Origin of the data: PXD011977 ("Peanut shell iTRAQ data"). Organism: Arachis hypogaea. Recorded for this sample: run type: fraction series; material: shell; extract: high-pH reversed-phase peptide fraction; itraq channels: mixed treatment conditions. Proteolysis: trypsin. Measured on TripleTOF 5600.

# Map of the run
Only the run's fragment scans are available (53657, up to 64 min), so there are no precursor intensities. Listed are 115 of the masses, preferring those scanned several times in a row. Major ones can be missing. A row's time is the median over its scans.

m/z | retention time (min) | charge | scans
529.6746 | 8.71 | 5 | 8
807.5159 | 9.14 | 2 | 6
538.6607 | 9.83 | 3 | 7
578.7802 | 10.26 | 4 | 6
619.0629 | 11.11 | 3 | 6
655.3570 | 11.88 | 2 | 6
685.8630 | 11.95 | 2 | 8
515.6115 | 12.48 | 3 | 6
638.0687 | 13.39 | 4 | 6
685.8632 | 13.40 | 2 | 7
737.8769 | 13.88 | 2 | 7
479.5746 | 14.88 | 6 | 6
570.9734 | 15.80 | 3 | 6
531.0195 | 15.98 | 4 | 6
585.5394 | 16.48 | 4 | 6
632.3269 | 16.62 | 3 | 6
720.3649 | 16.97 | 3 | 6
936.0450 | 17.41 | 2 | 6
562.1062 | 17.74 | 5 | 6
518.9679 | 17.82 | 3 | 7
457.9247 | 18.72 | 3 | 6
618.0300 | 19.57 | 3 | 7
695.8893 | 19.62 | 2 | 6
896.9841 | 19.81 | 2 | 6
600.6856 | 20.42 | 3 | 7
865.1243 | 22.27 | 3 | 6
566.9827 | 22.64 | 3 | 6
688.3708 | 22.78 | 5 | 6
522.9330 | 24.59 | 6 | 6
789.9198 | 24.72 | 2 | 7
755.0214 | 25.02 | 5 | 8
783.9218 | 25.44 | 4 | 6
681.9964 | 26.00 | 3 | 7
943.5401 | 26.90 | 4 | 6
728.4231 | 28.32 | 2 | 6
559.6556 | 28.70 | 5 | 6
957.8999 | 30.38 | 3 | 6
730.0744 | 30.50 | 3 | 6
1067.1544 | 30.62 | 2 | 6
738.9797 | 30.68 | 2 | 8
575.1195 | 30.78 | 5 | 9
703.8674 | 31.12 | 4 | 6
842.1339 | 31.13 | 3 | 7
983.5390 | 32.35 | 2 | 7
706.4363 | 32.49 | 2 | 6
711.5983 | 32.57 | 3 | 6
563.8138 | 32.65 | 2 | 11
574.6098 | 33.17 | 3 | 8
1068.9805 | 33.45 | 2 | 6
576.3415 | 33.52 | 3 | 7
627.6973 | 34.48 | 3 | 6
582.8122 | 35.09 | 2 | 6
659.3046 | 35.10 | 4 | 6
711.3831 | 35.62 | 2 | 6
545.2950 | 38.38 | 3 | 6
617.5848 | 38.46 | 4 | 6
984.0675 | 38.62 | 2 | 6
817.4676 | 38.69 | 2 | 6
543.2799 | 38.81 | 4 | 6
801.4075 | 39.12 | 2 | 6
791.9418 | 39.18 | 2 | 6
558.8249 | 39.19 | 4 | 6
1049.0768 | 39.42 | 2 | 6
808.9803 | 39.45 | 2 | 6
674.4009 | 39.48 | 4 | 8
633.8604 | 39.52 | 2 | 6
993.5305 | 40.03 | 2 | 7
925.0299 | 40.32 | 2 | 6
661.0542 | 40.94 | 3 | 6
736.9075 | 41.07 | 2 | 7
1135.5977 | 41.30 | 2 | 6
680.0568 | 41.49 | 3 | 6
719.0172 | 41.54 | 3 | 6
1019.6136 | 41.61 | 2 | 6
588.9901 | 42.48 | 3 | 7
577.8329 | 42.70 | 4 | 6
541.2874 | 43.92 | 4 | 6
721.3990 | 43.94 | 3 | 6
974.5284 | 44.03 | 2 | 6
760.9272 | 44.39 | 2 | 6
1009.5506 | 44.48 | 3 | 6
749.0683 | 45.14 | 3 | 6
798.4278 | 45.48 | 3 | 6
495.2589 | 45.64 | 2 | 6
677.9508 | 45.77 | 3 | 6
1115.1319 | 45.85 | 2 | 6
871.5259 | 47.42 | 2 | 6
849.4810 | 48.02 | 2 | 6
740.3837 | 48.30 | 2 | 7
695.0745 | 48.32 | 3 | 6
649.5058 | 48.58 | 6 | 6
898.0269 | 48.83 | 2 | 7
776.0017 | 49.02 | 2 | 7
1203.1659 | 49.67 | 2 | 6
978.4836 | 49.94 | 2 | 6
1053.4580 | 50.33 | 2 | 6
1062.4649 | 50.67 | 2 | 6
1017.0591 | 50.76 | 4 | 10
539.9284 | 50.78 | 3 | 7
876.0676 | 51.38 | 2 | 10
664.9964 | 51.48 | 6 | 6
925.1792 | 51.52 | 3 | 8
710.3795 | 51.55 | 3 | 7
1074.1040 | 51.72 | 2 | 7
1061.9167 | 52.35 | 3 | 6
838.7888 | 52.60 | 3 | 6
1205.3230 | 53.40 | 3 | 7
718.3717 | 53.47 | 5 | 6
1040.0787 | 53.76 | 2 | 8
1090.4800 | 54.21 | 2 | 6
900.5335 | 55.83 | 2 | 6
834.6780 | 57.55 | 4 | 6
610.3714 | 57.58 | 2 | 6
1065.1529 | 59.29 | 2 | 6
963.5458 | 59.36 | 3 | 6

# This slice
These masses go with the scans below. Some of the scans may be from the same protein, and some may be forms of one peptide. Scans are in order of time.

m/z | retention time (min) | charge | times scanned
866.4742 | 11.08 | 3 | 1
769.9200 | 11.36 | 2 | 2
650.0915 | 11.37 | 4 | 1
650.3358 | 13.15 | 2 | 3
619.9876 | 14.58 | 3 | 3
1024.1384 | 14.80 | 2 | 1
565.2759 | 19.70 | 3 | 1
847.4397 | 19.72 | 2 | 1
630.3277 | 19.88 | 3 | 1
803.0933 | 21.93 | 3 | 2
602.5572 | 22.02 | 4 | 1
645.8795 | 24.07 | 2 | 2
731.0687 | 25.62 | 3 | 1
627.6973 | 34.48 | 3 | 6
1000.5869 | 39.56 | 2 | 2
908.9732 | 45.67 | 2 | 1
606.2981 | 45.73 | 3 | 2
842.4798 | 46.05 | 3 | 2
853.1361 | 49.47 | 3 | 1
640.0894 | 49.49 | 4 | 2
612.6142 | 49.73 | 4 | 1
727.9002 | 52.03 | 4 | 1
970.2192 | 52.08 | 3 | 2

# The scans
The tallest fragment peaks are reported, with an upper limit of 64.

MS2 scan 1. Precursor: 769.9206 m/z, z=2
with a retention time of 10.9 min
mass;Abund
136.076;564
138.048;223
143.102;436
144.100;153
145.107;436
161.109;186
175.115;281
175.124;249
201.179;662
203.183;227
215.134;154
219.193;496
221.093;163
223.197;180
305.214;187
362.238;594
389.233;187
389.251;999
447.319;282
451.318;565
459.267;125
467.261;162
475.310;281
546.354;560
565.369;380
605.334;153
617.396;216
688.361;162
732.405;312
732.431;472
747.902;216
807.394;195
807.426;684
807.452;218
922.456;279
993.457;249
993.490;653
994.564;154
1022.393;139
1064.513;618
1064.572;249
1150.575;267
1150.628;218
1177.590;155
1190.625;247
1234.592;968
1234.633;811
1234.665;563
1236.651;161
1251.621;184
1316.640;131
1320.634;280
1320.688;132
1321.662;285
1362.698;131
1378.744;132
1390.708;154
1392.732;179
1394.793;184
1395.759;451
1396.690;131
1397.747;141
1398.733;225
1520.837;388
Possible peptides:
1. (itraq8)-GLAADTTTDTIR (0.99)
Protein: RRM domain-containing protein (Ahy_B03g063115, A0A444ZWB2)
Assigned peaks: 389.251 [y3], 605.334 [y5], 807.426 [y7], 922.456 [y8], 993.490 [y9], 1064.513 [y10], 1177.590 [y11], 362.238 [b1], 475.310 [b2], 546.354 [b3], 617.396 [b4], 732.431 [b5], 1150.575 [b9], 1251.621 [b10], 688.361 [y6-H2O], 447.319 [a2], 305.214 [whole tag]

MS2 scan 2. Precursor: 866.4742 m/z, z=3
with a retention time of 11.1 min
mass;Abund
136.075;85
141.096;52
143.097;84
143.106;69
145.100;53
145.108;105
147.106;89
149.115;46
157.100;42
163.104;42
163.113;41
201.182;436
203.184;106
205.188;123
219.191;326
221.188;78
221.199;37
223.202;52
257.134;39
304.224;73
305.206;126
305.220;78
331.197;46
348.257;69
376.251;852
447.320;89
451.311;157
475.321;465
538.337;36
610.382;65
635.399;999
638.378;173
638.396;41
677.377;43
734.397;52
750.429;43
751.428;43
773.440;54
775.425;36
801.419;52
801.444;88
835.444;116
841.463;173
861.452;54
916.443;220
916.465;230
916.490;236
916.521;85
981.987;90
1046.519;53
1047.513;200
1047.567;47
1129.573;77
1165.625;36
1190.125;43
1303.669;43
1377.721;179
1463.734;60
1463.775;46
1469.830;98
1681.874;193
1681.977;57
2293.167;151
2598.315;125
Possible peptides:
1. (itraq8)-AVYYDPDTGK(itraq8)EDPSK(itraq8) (0.99)
Protein: Ferredoxin--NADP reductase, chloroplastic (Ahy_B04g069861, A0A444ZDS3)
Assigned peaks: 451.311 [y1], 538.337 [y2], 635.399 [y3], 750.429 [y4], 1469.830 [y8], 841.463 [y10 2+], 376.251 [b1], 475.321 [b2], 638.378 [b3], 801.444 [b4], 916.465 [b5], 981.987 [b12 2+], 861.452 [y5-H2O], 348.257 [a1], 447.320 [a2], 610.382 [a3], 773.440 [a4], 677.377 [internal-K(itraq8)ED], 734.397 [internal-GK(itraq8)ED], 136.075 [immonium Y]

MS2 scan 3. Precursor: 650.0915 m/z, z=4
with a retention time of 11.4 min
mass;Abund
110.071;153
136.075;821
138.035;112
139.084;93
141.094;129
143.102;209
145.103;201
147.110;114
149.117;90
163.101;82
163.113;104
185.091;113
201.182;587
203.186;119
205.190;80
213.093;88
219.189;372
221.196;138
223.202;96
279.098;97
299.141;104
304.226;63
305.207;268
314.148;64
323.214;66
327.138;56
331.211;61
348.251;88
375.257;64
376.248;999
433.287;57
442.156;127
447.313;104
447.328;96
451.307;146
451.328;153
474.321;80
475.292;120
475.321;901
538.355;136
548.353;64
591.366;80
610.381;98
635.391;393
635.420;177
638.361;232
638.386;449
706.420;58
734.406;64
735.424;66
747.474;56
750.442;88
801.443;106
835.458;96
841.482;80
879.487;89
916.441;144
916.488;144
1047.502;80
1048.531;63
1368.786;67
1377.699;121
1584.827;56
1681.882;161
Same neutral mass as scan 2, in a different charge state and at about the same time. The peaks in common include scan 2's b1, b2, b3, b4, y3, y4 and y10 2+.
Possible peptides:
1. (itraq8)-AVYYDPDTGK(itraq8)EDPSK(itraq8) (0.99)
Protein: Ferredoxin--NADP reductase, chloroplastic (Ahy_B04g069861, A0A444ZDS3)
Assigned peaks: 451.328 [y1], 538.355 [y2], 635.391 [y3], 750.442 [y4], 879.487 [y5], 1368.786 [y7], 735.424 [y8 2+], 841.482 [y10 2+], 376.248 [b1], 475.321 [b2], 638.386 [b3], 801.443 [b4], 916.488 [b5], 348.251 [a1], 447.328 [a2], 610.381 [a3], 279.098 [internal-YD], 299.141 [internal-YY-CO], 327.138 [internal-YY], 734.406 [internal-GK(itraq8)ED], 136.075 [immonium Y]

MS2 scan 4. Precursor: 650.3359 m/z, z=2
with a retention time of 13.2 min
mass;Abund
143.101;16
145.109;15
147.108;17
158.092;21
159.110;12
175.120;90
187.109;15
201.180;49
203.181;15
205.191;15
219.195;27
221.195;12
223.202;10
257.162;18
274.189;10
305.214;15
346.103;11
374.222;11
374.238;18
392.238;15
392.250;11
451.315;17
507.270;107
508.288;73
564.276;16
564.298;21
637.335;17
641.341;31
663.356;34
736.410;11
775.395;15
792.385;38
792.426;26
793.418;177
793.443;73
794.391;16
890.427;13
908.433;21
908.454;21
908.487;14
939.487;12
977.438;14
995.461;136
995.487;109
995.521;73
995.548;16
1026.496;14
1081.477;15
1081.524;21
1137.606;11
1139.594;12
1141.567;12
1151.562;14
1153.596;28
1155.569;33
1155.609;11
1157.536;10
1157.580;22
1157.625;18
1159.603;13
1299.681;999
Possible peptides:
1. (itraq8)-SDGVEFSVR (0.99)
Protein: peptidylprolyl isomerase (Ahy_A04g019835, A0A445DGU8)
Assigned peaks: 175.120 [y1], 274.189 [y2], 508.288 [y4], 637.335 [y5], 736.410 [y6], 793.418 [y7], 908.454 [y8], 392.250 [b1], 507.270 [b2], 564.298 [b3], 663.356 [b4], 939.487 [b6], 1026.496 [b7], 158.092 [y1-NH3], 257.162 [y2-NH3], 775.395 [y7-H2O], 890.427 [y8-H2O], 641.341 [precursor-H2O 2+], 305.214 [whole tag]

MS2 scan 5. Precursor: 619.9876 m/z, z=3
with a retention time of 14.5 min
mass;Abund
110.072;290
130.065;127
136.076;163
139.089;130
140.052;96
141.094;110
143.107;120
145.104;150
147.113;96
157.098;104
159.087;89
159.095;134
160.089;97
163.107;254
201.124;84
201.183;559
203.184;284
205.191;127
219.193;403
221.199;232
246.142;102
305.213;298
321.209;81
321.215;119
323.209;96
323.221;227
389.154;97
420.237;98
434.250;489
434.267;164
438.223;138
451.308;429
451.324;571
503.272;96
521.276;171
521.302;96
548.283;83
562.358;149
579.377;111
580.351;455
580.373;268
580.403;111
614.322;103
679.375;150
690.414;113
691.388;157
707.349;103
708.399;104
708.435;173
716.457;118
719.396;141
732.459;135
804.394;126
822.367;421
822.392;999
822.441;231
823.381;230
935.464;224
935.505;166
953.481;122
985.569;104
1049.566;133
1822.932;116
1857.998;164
Possible peptides:
1. (itraq8)-ESWDLNTQEK(itraq8) (0.99)
Protein: peptidylprolyl isomerase (Ahy_A04g019835, A0A445DGU8)
Assigned peaks: 451.324 [y1], 580.351 [y2], 708.399 [y3], 434.250 [b1], 521.276 [b2], 707.349 [b3], 822.392 [b4], 935.464 [b5], 562.358 [y2-H2O], 690.414 [y3-H2O], 691.388 [y3-NH3], 503.272 [b2-H2O], 804.394 [b4-H2O], 679.375 [a3], 614.322 [precursor-NH3 3+], 159.087 [immonium W]

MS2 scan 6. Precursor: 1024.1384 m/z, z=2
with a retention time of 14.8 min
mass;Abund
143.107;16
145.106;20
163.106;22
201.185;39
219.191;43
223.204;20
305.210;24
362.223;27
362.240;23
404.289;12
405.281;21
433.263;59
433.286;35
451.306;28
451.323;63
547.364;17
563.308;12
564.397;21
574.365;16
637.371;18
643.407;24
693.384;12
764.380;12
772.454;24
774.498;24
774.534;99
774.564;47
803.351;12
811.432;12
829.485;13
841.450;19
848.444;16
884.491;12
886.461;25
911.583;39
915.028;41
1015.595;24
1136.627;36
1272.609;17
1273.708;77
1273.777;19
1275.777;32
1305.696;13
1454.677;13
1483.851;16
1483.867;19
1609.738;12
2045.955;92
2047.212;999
Possible peptides:
1. (itraq8)-GAPLEGGHLHPLLK(itraq8) (0.99)
Protein: PheRS DNA binding domain-containing protein (Ahy_B03g068108, A0A445A8P6)
Assigned peaks: 451.323 [y1], 564.397 [y2], 774.534 [y4], 911.583 [y5], 1275.777 [y9], 362.240 [b1], 433.263 [b2], 643.407 [b4], 772.454 [b5], 829.485 [b6], 1136.627 [b9], 1273.708 [b10], 1483.851 [b12], 405.281 [a2], 1015.595 [precursor-NH3 2+], 305.210 [whole tag]

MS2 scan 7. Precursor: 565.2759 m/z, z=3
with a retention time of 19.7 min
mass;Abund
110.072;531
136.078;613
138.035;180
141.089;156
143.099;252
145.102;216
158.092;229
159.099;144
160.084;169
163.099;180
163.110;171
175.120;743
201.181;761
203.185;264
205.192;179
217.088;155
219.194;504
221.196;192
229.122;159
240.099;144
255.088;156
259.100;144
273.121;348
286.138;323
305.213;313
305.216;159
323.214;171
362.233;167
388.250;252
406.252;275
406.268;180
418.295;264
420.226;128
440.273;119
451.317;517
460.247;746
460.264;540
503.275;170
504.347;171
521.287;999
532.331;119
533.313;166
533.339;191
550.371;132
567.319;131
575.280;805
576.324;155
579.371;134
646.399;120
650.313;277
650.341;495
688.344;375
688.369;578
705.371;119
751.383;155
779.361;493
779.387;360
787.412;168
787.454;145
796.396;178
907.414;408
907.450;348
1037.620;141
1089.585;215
Possible peptides:
1. (itraq8)-TDEEQVIDGLDR (0.99)
Protein: peptidylprolyl isomerase (Ahy_A04g019835, A0A445DGU8)
Assigned peaks: 175.120 [y1], 460.247 [y4], 575.280 [y5], 688.369 [y6], 521.287 [b2], 650.341 [b3], 779.361 [b4], 907.414 [b5], 158.092 [y1-NH3], 273.121 [y2-NH3], 503.275 [b2-H2O], 751.383 [a4], 286.138 [internal-IDG], 305.213 [whole tag]

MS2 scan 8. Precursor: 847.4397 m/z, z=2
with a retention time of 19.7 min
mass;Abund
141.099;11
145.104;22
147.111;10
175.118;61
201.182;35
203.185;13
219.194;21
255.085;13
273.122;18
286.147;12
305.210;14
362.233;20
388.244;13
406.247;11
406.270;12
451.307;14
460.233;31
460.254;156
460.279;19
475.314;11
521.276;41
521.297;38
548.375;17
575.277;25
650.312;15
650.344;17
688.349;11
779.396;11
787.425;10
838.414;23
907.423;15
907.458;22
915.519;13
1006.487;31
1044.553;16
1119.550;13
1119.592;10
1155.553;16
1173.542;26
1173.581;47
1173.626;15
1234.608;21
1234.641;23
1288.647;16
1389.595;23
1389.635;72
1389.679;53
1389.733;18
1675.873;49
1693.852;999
Same neutral mass as scan 7, at another charge and at about the same time. The peaks in common include scan 7's b2, b5, y1, y4 and y5.
Possible peptides:
1. (itraq8)-TDEEQVIDGLDR (0.99)
Protein: peptidylprolyl isomerase (Ahy_A04g019835, A0A445DGU8)
Assigned peaks: 175.118 [y1], 460.254 [y4], 575.277 [y5], 688.349 [y6], 787.425 [y7], 1044.553 [y9], 1173.581 [y10], 521.297 [b2], 907.423 [b5], 1006.487 [b6], 1119.592 [b7], 1234.608 [b8], 273.122 [y2-NH3], 1155.553 [y10-H2O], 838.414 [precursor-H2O 2+], 1693.852 [precursor], 305.210 [whole tag]

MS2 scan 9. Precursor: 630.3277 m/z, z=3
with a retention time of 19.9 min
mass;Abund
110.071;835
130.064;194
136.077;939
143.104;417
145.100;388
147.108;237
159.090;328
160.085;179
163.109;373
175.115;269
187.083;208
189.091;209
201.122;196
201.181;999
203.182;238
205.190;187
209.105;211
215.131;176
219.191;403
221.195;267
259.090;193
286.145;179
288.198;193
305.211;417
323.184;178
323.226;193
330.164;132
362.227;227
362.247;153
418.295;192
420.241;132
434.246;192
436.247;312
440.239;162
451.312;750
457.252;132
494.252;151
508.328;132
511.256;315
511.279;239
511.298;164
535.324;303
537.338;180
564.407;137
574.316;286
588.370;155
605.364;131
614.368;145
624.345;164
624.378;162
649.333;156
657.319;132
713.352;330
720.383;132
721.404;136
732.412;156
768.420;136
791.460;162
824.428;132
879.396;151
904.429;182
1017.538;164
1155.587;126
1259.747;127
Possible peptides:
1. (itraq8)-MVNAALEEEM(ox)K(itraq8) (0.40)
Protein: Uncharacterized protein (Ahy_B05g076708, A0A444Z3W0), if the peptide is right
Assigned peaks: 451.312 [y1], 436.247 [b1], 535.324 [b2], 624.345 [precursor-H2O 3+], 305.211 [whole tag]

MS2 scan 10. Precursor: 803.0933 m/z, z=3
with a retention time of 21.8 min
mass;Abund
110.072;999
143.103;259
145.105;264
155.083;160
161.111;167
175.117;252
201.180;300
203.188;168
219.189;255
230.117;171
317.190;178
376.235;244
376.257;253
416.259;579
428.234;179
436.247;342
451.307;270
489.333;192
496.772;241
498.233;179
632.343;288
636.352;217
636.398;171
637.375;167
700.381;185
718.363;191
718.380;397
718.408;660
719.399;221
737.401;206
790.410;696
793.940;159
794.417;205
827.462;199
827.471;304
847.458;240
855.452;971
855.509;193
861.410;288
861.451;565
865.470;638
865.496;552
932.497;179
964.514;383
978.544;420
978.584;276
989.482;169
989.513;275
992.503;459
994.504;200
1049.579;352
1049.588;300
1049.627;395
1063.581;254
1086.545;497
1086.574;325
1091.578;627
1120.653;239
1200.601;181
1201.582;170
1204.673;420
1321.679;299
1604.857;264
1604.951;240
Possible peptides:
1. (itraq8)-MTVTQLAASGGPGAASATDVAAR (0.99)
Protein: RRM domain-containing protein (Ahy_B03g063115, A0A444ZWB2)
Assigned peaks: 175.117 [y1], 317.190 [y3], 416.259 [y4], 632.343 [y6], 790.410 [y8], 861.451 [y9], 932.497 [y10], 989.513 [y11], 1086.545 [y12], 1200.601 [y14], 436.247 [b1], 737.401 [b4], 865.470 [b5], 978.544 [b6], 1049.588 [b7], 1120.653 [b8], 1321.679 [b11], 719.399 [b4-H2O], 847.458 [b5-H2O]

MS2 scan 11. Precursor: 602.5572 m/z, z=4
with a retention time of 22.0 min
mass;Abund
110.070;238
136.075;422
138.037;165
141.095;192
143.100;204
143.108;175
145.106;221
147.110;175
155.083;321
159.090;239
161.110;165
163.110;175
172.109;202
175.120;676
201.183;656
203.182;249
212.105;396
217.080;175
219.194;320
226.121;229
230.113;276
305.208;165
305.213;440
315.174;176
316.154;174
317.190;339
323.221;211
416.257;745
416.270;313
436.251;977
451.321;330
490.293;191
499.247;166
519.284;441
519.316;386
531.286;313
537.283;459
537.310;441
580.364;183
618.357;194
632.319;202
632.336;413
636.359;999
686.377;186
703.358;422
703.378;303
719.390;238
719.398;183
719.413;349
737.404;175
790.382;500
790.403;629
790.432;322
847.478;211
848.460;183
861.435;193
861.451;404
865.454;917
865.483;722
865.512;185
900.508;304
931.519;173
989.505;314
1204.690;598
The same neutral mass as scan 10, at another charge and at about the same time. Recurring here: that scan's b5, y1, y3, y4, y6, y8, y9 and y11.
Possible peptides:
1. (itraq8)-MTVTQLAASGGPGAASATDVAAR (0.99)
Protein: RRM domain-containing protein (Ahy_B03g063115, A0A444ZWB2)
Assigned peaks: 175.120 [y1], 317.190 [y3], 416.257 [y4], 531.286 [y5], 632.336 [y6], 703.378 [y7], 790.403 [y8], 861.435 [y9], 989.505 [y11], 436.251 [b1], 537.310 [b2], 636.359 [b3], 737.404 [b4], 865.483 [b5], 519.284 [b2-H2O], 618.357 [b3-H2O], 719.413 [b4-H2O], 847.478 [b5-H2O], 848.460 [b5-NH3], 230.113 [internal-AAS], 305.213 [whole tag]

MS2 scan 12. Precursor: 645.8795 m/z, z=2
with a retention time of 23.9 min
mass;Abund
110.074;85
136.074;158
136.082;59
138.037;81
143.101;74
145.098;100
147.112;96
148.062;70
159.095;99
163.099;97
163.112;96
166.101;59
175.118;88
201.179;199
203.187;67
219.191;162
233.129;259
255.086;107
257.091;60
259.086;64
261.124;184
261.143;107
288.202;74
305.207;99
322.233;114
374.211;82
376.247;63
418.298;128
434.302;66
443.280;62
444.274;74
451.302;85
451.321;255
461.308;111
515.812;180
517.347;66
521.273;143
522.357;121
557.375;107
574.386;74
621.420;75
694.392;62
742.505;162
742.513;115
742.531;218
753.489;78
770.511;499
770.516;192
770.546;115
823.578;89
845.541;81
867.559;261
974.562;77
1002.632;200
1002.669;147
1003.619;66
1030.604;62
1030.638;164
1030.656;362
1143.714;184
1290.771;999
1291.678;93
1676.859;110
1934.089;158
Possible peptides:
1. (itraq8)-RIPVPYIE (0.95)
Protein: aminodeoxychorismate lyase (Ahy_B08g092532, A0A444Y468)
Assigned peaks: 148.062 [y1], 261.143 [y2], 461.308 [b1], 574.386 [b2], 770.516 [b4], 867.559 [b5], 1030.638 [b6], 515.812 [b6 2+], 1143.714 [b7], 557.375 [b2-NH3], 753.489 [b4-NH3], 1002.632 [a6], 1290.771 [precursor], 136.074 [immonium Y]

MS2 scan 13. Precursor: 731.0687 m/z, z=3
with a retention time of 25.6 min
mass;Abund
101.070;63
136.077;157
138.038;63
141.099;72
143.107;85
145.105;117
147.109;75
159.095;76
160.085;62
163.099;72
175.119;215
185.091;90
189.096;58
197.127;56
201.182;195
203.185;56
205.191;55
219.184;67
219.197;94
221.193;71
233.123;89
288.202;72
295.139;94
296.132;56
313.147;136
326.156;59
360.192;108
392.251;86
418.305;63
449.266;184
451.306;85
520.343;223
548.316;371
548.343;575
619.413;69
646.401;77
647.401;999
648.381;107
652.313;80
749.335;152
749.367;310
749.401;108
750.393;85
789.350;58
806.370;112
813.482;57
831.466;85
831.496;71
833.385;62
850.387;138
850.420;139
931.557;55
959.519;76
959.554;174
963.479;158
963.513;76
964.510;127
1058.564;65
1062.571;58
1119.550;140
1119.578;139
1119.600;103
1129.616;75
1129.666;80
Possible peptides:
1. (itraq8)-SGVVPSQIGVITPYEGQR (0.99)
Protein: Uncharacterized protein (Ahy_Scaffold1g107042, A0A444WU83)
Assigned peaks: 175.119 [y1], 360.192 [y3], 652.313 [y5], 749.367 [y6], 850.420 [y7], 963.479 [y8], 1062.571 [y9], 1119.578 [y10], 392.251 [b1], 449.266 [b2], 548.343 [b3], 647.401 [b4], 831.496 [b6], 959.554 [b7], 1129.666 [b9], 833.385 [y7-NH3], 813.482 [b6-H2O], 520.343 [a3], 619.413 [a4], 931.557 [a7], 136.077 [immonium Y]

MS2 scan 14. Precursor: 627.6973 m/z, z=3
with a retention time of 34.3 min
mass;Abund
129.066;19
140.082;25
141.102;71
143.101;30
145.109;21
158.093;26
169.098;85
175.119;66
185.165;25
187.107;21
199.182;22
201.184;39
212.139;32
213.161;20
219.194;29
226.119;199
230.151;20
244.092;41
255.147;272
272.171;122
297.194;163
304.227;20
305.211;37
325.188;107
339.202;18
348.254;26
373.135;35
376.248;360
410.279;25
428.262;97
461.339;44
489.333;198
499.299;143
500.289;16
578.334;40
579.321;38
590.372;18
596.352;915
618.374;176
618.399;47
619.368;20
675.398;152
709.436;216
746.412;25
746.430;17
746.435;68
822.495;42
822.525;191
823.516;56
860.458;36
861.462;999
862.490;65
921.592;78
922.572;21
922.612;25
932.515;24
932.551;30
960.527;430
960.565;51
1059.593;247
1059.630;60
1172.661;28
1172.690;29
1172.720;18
Possible peptides:
1. (itraq8)-ALEGADVVIIPAGVPR (0.99)
Protein: Malate dehydrogenase (Ahy_B03g066347, A0A445A3S6)
Assigned peaks: 175.119 [y1], 272.171 [y2], 428.262 [y4], 499.299 [y5], 596.352 [y6], 709.436 [y7], 822.525 [y8], 921.592 [y9], 376.248 [b1], 489.333 [b2], 618.374 [b3], 675.398 [b4], 746.435 [b5], 861.462 [b6], 960.527 [b7], 1059.593 [b8], 1172.690 [b9], 158.093 [y1-NH3], 255.147 [y2-NH3], 579.321 [y6-NH3], 348.254 [a1], 461.339 [a2], 129.066 [internal-GA], 141.102 [internal-PA-CO], 169.098 [internal-PA], 185.165 [internal-VI-CO], 213.161 [internal-VI], 226.119 [internal-PAG], 244.092 [internal-GAD], 325.188 [internal-PAGV], 339.202 [internal-IPAG], 373.135 [internal-EGAD], 305.211 [whole tag]

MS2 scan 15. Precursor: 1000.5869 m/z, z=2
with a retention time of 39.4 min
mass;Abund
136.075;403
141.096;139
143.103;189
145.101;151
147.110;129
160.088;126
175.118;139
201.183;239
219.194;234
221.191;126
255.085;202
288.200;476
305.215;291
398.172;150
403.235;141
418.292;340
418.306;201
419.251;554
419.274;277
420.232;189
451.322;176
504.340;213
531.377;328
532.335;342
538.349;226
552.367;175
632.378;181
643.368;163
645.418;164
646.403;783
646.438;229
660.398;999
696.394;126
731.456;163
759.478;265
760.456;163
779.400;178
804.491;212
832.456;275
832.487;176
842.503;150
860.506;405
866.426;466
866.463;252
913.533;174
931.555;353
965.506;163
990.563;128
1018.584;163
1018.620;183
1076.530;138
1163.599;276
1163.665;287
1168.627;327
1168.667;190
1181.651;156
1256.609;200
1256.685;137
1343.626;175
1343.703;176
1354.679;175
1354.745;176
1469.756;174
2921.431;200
Possible peptides:
1. (itraq8)-LIDWPEGGYLTK(itraq8) (0.99)
Protein: AMP-dependent synthetase/ligase domain-containing protein (Ahy_A07g035595, A0A445CEB1)
Assigned peaks: 451.322 [y1], 552.367 [y2], 1168.667 [y8], 1354.745 [y9], 1469.756 [y10], 418.292 [b1], 531.377 [b2], 646.403 [b3], 832.487 [b4], 804.491 [a4], 136.075 [immonium Y], 305.215 [whole tag]

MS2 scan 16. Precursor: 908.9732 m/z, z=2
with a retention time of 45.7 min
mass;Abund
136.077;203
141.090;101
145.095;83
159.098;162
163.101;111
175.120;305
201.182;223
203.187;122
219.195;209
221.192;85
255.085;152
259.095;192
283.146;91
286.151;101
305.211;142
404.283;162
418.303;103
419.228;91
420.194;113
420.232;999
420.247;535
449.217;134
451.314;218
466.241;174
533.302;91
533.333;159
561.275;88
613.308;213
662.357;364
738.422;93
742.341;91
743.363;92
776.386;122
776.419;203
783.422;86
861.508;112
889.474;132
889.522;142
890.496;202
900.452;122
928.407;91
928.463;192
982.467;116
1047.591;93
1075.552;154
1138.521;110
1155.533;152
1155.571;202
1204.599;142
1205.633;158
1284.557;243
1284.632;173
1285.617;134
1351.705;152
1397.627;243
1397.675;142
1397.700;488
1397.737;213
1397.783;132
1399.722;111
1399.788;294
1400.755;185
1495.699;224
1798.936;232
Possible peptides:
1. (itraq8)-DIENLWEFYQR (0.99)
Protein: 1,3-beta-glucan synthase (Ahy_B03g068677, A0A445AAT7)
Assigned peaks: 175.120 [y1], 466.241 [y3], 613.308 [y4], 742.341 [y5], 1155.571 [y8], 1397.675 [y10], 420.232 [b1], 533.333 [b2], 662.357 [b3], 776.419 [b4], 1075.552 [b6], 1204.599 [b7], 1351.705 [b8], 286.151 [y2-NH3], 449.217 [y3-NH3], 1138.521 [y8-NH3], 900.452 [precursor-NH3 2+], 136.077 [immonium Y], 305.211 [whole tag]

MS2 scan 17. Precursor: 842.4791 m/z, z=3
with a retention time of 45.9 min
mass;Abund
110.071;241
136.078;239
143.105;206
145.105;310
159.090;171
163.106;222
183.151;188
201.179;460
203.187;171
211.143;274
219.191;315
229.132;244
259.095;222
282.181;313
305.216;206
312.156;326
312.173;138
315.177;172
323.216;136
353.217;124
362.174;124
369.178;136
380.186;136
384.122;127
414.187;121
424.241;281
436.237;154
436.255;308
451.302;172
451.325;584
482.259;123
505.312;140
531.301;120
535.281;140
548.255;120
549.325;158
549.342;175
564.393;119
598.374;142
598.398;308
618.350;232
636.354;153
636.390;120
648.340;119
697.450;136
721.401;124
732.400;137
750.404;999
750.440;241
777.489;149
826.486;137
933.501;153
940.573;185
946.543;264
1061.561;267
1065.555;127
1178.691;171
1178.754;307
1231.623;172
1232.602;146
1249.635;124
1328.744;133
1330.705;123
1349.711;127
Possible peptides:
1. (itraq8)-MISNPVNSTVPIAAEVFK(itraq8) (0.99)
Protein: Malate dehydrogenase (Ahy_B03g066347, A0A445A3S6)
Assigned peaks: 451.325 [y1], 598.398 [y2], 697.450 [y3], 826.486 [y4], 1178.691 [y8], 436.255 [b1], 549.342 [b2], 750.404 [b4], 946.543 [b6], 618.350 [b3-H2O], 732.400 [b4-H2O], 1231.623 [b9-NH3], 1330.705 [b10-NH3], 282.181 [internal-PIA], 353.217 [internal-PIAA], 305.216 [whole tag]

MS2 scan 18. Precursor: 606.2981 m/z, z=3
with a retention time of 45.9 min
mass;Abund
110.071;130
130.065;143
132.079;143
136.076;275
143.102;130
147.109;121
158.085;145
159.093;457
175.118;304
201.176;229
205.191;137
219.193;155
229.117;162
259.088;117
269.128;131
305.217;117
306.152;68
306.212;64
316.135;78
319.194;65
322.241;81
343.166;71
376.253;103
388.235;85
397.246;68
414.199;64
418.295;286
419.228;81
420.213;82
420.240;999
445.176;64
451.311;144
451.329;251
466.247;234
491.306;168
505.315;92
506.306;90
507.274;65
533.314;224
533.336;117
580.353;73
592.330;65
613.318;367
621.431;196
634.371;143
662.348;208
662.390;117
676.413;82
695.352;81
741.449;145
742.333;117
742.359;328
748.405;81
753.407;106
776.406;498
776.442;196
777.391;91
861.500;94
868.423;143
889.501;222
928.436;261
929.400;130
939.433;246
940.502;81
The same neutral mass as scan 16, in a different charge state and at about the same time. The peaks in common include that scan's b1, b4, y1, y3, y4 and y5.
Possible peptides:
1. (itraq8)-DIENLWEFYQR (0.99)
Protein: 1,3-beta-glucan synthase (Ahy_B03g068677, A0A445AAT7)
Assigned peaks: 175.118 [y1], 466.247 [y3], 613.318 [y4], 742.359 [y5], 928.436 [y6], 420.240 [b1], 533.314 [b2], 776.406 [b4], 889.501 [b5], 634.371 [a3], 861.500 [a5], 136.076 [immonium Y], 159.093 [immonium W], 305.217 [whole tag]

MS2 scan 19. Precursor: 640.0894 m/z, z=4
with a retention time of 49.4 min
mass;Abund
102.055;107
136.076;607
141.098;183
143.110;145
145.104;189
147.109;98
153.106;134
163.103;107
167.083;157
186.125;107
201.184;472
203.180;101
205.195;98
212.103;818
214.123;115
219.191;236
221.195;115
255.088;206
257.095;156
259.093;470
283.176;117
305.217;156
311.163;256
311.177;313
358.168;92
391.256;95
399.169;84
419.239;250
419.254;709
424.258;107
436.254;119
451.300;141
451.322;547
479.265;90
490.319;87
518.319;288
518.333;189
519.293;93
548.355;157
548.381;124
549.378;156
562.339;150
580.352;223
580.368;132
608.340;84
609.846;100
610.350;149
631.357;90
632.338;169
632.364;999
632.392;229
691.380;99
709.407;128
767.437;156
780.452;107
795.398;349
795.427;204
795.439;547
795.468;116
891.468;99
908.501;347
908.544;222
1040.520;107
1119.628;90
Possible peptides:
1. (itraq8)-NVNYLPNVLSVMEAEEK(itraq8) (0.99)
Protein: aminodeoxychorismate lyase (Ahy_B08g092532, A0A444Y468)
Assigned peaks: 451.322 [y1], 580.368 [y2], 709.407 [y3], 780.452 [y4], 1040.520 [y6], 419.254 [b1], 518.319 [b2], 632.364 [b3], 795.427 [b4], 908.501 [b5], 1119.628 [b7], 691.380 [y3-H2O], 891.468 [y5-H2O], 391.256 [a1], 490.319 [a2], 767.437 [a4], 610.350 [internal-PNVLSV], 102.055 [immonium E], 136.076 [immonium Y]

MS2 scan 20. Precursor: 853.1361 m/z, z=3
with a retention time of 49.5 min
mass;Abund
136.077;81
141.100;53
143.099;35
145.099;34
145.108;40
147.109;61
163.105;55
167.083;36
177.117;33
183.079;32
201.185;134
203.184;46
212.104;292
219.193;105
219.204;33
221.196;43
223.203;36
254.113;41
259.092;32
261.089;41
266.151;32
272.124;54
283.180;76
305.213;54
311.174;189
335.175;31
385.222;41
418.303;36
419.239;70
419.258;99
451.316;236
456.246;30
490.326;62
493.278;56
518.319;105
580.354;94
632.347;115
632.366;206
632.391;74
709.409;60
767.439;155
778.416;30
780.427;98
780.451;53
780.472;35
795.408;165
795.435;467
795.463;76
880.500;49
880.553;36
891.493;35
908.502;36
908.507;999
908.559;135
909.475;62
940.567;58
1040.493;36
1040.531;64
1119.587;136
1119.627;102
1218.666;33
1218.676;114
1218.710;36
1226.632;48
The same neutral mass as scan 19, at another charge and at about the same time. Recurring here: that scan's b4, b5, b7, y1, y2, y3, y4 and y6.
Possible peptides:
1. (itraq8)-NVNYLPNVLSVMEAEEK(itraq8) (0.99)
Protein: aminodeoxychorismate lyase (Ahy_B08g092532, A0A444Y468)
Assigned peaks: 451.316 [y1], 580.354 [y2], 709.409 [y3], 780.451 [y4], 909.475 [y5], 1040.531 [y6], 1226.632 [y8], 419.258 [b1], 518.319 [b2], 632.366 [b3], 795.435 [b4], 908.507 [b5], 1119.627 [b7], 1218.676 [b8], 778.416 [b4-NH3], 891.493 [b5-NH3], 490.326 [a2], 767.439 [a4], 212.104 [internal-PN], 259.092 [internal-EE], 261.089 [internal-ME], 311.174 [internal-PNV], 136.077 [immonium Y], 305.213 [whole tag]

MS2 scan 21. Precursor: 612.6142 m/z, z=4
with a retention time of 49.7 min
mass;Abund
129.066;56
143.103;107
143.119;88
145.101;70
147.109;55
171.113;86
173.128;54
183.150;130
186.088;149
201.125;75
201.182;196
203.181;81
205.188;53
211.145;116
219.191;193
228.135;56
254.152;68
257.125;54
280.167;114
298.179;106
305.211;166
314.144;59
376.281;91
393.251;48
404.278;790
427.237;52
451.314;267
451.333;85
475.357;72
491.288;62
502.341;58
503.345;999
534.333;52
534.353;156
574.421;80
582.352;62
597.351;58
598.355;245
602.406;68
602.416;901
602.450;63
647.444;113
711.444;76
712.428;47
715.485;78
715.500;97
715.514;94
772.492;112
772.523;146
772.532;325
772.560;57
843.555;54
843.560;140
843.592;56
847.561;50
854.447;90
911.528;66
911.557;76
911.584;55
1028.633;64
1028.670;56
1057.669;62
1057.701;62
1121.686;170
Possible peptides:
1. (itraq8)-VVVLGAAGGIGQPLSLLM(ox)K(itraq8) (0.99)
Protein: Malate dehydrogenase (Ahy_B03g066347, A0A445A3S6)
Assigned peaks: 451.314 [y1], 598.355 [y2], 711.444 [y3], 911.557 [y5], 1121.686 [y7], 404.278 [b1], 503.345 [b2], 602.416 [b3], 715.500 [b4], 772.523 [b5], 843.560 [b6], 1028.633 [b9], 534.353 [y2-CH4SO], 376.281 [a1], 475.357 [a2], 574.421 [a3], 129.066 [internal-GA], 143.119 [internal-LG-CO], 171.113 [internal-LG], 173.128 [internal-LS-CO], 183.150 [internal-PL-CO], 186.088 [internal-GQ], 201.125 [internal-LS], 211.145 [internal-PL], 228.135 [internal-GGI], 257.125 [internal-GAAG], 305.211 [whole tag]

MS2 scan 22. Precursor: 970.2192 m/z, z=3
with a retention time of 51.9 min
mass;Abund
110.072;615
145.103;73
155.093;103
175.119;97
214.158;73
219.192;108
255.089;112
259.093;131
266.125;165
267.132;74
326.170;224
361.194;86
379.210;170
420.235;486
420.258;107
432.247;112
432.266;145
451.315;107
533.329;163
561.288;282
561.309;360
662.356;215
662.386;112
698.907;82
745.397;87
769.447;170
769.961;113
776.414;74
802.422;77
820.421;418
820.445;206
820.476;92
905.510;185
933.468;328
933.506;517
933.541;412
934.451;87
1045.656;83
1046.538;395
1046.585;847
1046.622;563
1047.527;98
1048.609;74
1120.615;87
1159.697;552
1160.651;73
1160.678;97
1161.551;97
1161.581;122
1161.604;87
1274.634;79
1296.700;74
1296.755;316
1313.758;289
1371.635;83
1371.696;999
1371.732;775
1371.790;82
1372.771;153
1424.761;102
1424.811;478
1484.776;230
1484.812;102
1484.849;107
Possible peptides:
1. (itraq8)-DLETGLLLHQLPIDIGTVDEVSAR (0.99)
Protein: Prolyl endopeptidase (Ahy_A07g034786, A0A445CCQ1)
Assigned peaks: 175.119 [y1], 561.309 [y5], 933.468 [y9], 1046.538 [y10], 1161.581 [y11], 1274.634 [y12], 1371.696 [y13], 1484.812 [y14], 420.235 [b1], 533.329 [b2], 662.356 [b3], 820.445 [b5], 933.506 [b6], 1046.585 [b7], 1159.697 [b8], 1296.755 [b9], 1424.811 [b10], 769.447 [b11 2+], 745.397 [b4-H2O], 802.422 [b5-H2O], 266.125 [internal-HQ], 326.170 [internal-PID], 379.210 [internal-LHQ], 110.072 [immonium H]

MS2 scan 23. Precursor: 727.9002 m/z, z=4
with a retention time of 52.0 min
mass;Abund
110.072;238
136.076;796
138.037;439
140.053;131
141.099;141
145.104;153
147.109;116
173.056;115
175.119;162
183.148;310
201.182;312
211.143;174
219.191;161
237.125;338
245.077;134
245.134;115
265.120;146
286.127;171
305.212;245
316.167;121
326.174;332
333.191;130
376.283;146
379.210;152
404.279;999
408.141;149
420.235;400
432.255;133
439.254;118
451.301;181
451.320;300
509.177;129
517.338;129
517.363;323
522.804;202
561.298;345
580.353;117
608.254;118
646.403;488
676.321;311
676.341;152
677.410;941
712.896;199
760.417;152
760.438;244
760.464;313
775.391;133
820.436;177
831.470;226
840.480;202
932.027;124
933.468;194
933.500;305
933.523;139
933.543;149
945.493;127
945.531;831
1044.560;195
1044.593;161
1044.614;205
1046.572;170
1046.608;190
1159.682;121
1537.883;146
The same neutral mass as scan 22, at another charge and at about the same time. Recurring here: scan 22's b1, b5, b6, b7, b8, y1, y5 and y9.
Possible peptides:
1. (itraq8)-DLETGLLLHQLPIDIGTVDEVSAR (0.99)
Protein: Prolyl endopeptidase (Ahy_A07g034786, A0A445CCQ1)
Assigned peaks: 175.119 [y1], 333.191 [y3], 432.255 [y4], 561.298 [y5], 676.321 [y6], 775.391 [y7], 933.468 [y9], 420.235 [b1], 820.436 [b5], 933.523 [b6], 1046.608 [b7], 1159.682 [b8], 712.896 [b10 2+], 1537.883 [b11], 932.027 [b14 2+], 316.167 [y3-NH3], 760.438 [b11-H2O 2+], 379.210 [internal-LHQ], 439.254 [internal-LPID], 110.072 [immonium H], 305.212 [whole tag]

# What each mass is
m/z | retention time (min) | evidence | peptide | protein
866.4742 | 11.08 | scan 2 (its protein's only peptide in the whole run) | (itraq8)-AVYYDPDTGK(itraq8)EDPSK(itraq8) | Ferredoxin--NADP reductase, chloroplastic (A0A444ZDS3) (rests on one peptide)
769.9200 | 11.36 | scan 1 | (itraq8)-GLAADTTTDTIR | RRM domain-containing protein (A0A444ZWB2)
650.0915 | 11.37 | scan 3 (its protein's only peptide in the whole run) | (itraq8)-AVYYDPDTGK(itraq8)EDPSK(itraq8) | Ferredoxin--NADP reductase, chloroplastic (A0A444ZDS3) (rests on one peptide)
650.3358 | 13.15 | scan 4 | (itraq8)-SDGVEFSVR | peptidylprolyl isomerase (A0A445DGU8)
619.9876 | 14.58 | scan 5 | (itraq8)-ESWDLNTQEK(itraq8) | peptidylprolyl isomerase (A0A445DGU8)
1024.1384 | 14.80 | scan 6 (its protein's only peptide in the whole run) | (itraq8)-GAPLEGGHLHPLLK(itraq8) | PheRS DNA binding domain-containing protein (A0A445A8P6) (rests on one peptide)
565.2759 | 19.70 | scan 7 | (itraq8)-TDEEQVIDGLDR | peptidylprolyl isomerase (A0A445DGU8)
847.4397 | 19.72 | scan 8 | (itraq8)-TDEEQVIDGLDR | peptidylprolyl isomerase (A0A445DGU8)
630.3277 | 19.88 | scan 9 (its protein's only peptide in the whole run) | (itraq8)-MVNAALEEEM(ox)K(itraq8) (only a guess) | Uncharacterized protein (A0A444Z3W0), if the peptide is right (rests on one peptide)
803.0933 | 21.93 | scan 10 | (itraq8)-MTVTQLAASGGPGAASATDVAAR | RRM domain-containing protein (A0A444ZWB2)
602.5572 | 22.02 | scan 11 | (itraq8)-MTVTQLAASGGPGAASATDVAAR | RRM domain-containing protein (A0A444ZWB2)
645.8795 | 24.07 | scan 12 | (itraq8)-RIPVPYIE | aminodeoxychorismate lyase (A0A444Y468)
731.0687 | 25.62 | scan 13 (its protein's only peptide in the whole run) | (itraq8)-SGVVPSQIGVITPYEGQR | Uncharacterized protein (A0A444WU83) (rests on one peptide)
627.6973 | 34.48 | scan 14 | (itraq8)-ALEGADVVIIPAGVPR | Malate dehydrogenase (A0A445A3S6)
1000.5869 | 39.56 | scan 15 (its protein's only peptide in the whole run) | (itraq8)-LIDWPEGGYLTK(itraq8) | AMP-dependent synthetase/ligase domain-containing protein (A0A445CEB1) (rests on one peptide)
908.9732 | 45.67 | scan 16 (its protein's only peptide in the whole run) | (itraq8)-DIENLWEFYQR | 1,3-beta-glucan synthase (A0A445AAT7) (rests on one peptide)
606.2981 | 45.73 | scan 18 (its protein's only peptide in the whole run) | (itraq8)-DIENLWEFYQR | 1,3-beta-glucan synthase (A0A445AAT7) (rests on one peptide)
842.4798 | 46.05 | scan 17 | (itraq8)-MISNPVNSTVPIAAEVFK(itraq8) | Malate dehydrogenase (A0A445A3S6)
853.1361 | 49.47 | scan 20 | (itraq8)-NVNYLPNVLSVMEAEEK(itraq8) | aminodeoxychorismate lyase (A0A444Y468)
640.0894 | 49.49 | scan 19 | (itraq8)-NVNYLPNVLSVMEAEEK(itraq8) | aminodeoxychorismate lyase (A0A444Y468)
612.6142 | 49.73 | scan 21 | (itraq8)-VVVLGAAGGIGQPLSLLM(ox)K(itraq8) | Malate dehydrogenase (A0A445A3S6)
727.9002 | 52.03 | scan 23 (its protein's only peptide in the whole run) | (itraq8)-DLETGLLLHQLPIDIGTVDEVSAR | Prolyl endopeptidase (A0A445CCQ1) (rests on one peptide)
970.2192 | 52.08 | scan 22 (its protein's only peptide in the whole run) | (itraq8)-DLETGLLLHQLPIDIGTVDEVSAR | Prolyl endopeptidase (A0A445CCQ1) (rests on one peptide)

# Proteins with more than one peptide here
- Scans 1, 10 and 11: 2 peptides of RRM domain-containing protein (Ahy_B03g063115, A0A444ZWB2). These scans cover residues 81-92 and 144-166 of its 454 residues.
- Scans 4, 5, 7 and 8: 3 peptides of peptidylprolyl isomerase (Ahy_A04g019835, A0A445DGU8). These scans cover residues 192-200, 320-331 and 384-393 of its 550 residues.
- Scans 12, 19 and 20: 2 peptides of aminodeoxychorismate lyase (Ahy_B08g092532, A0A444Y468). These scans cover residues 198-214 and 342-349 of its 349 residues.
- Scans 14, 17 and 21: 3 peptides of Malate dehydrogenase (Ahy_B03g066347, A0A445A3S6). These scans cover residues 36-54, 98-113 and 148-165 of its 345 residues.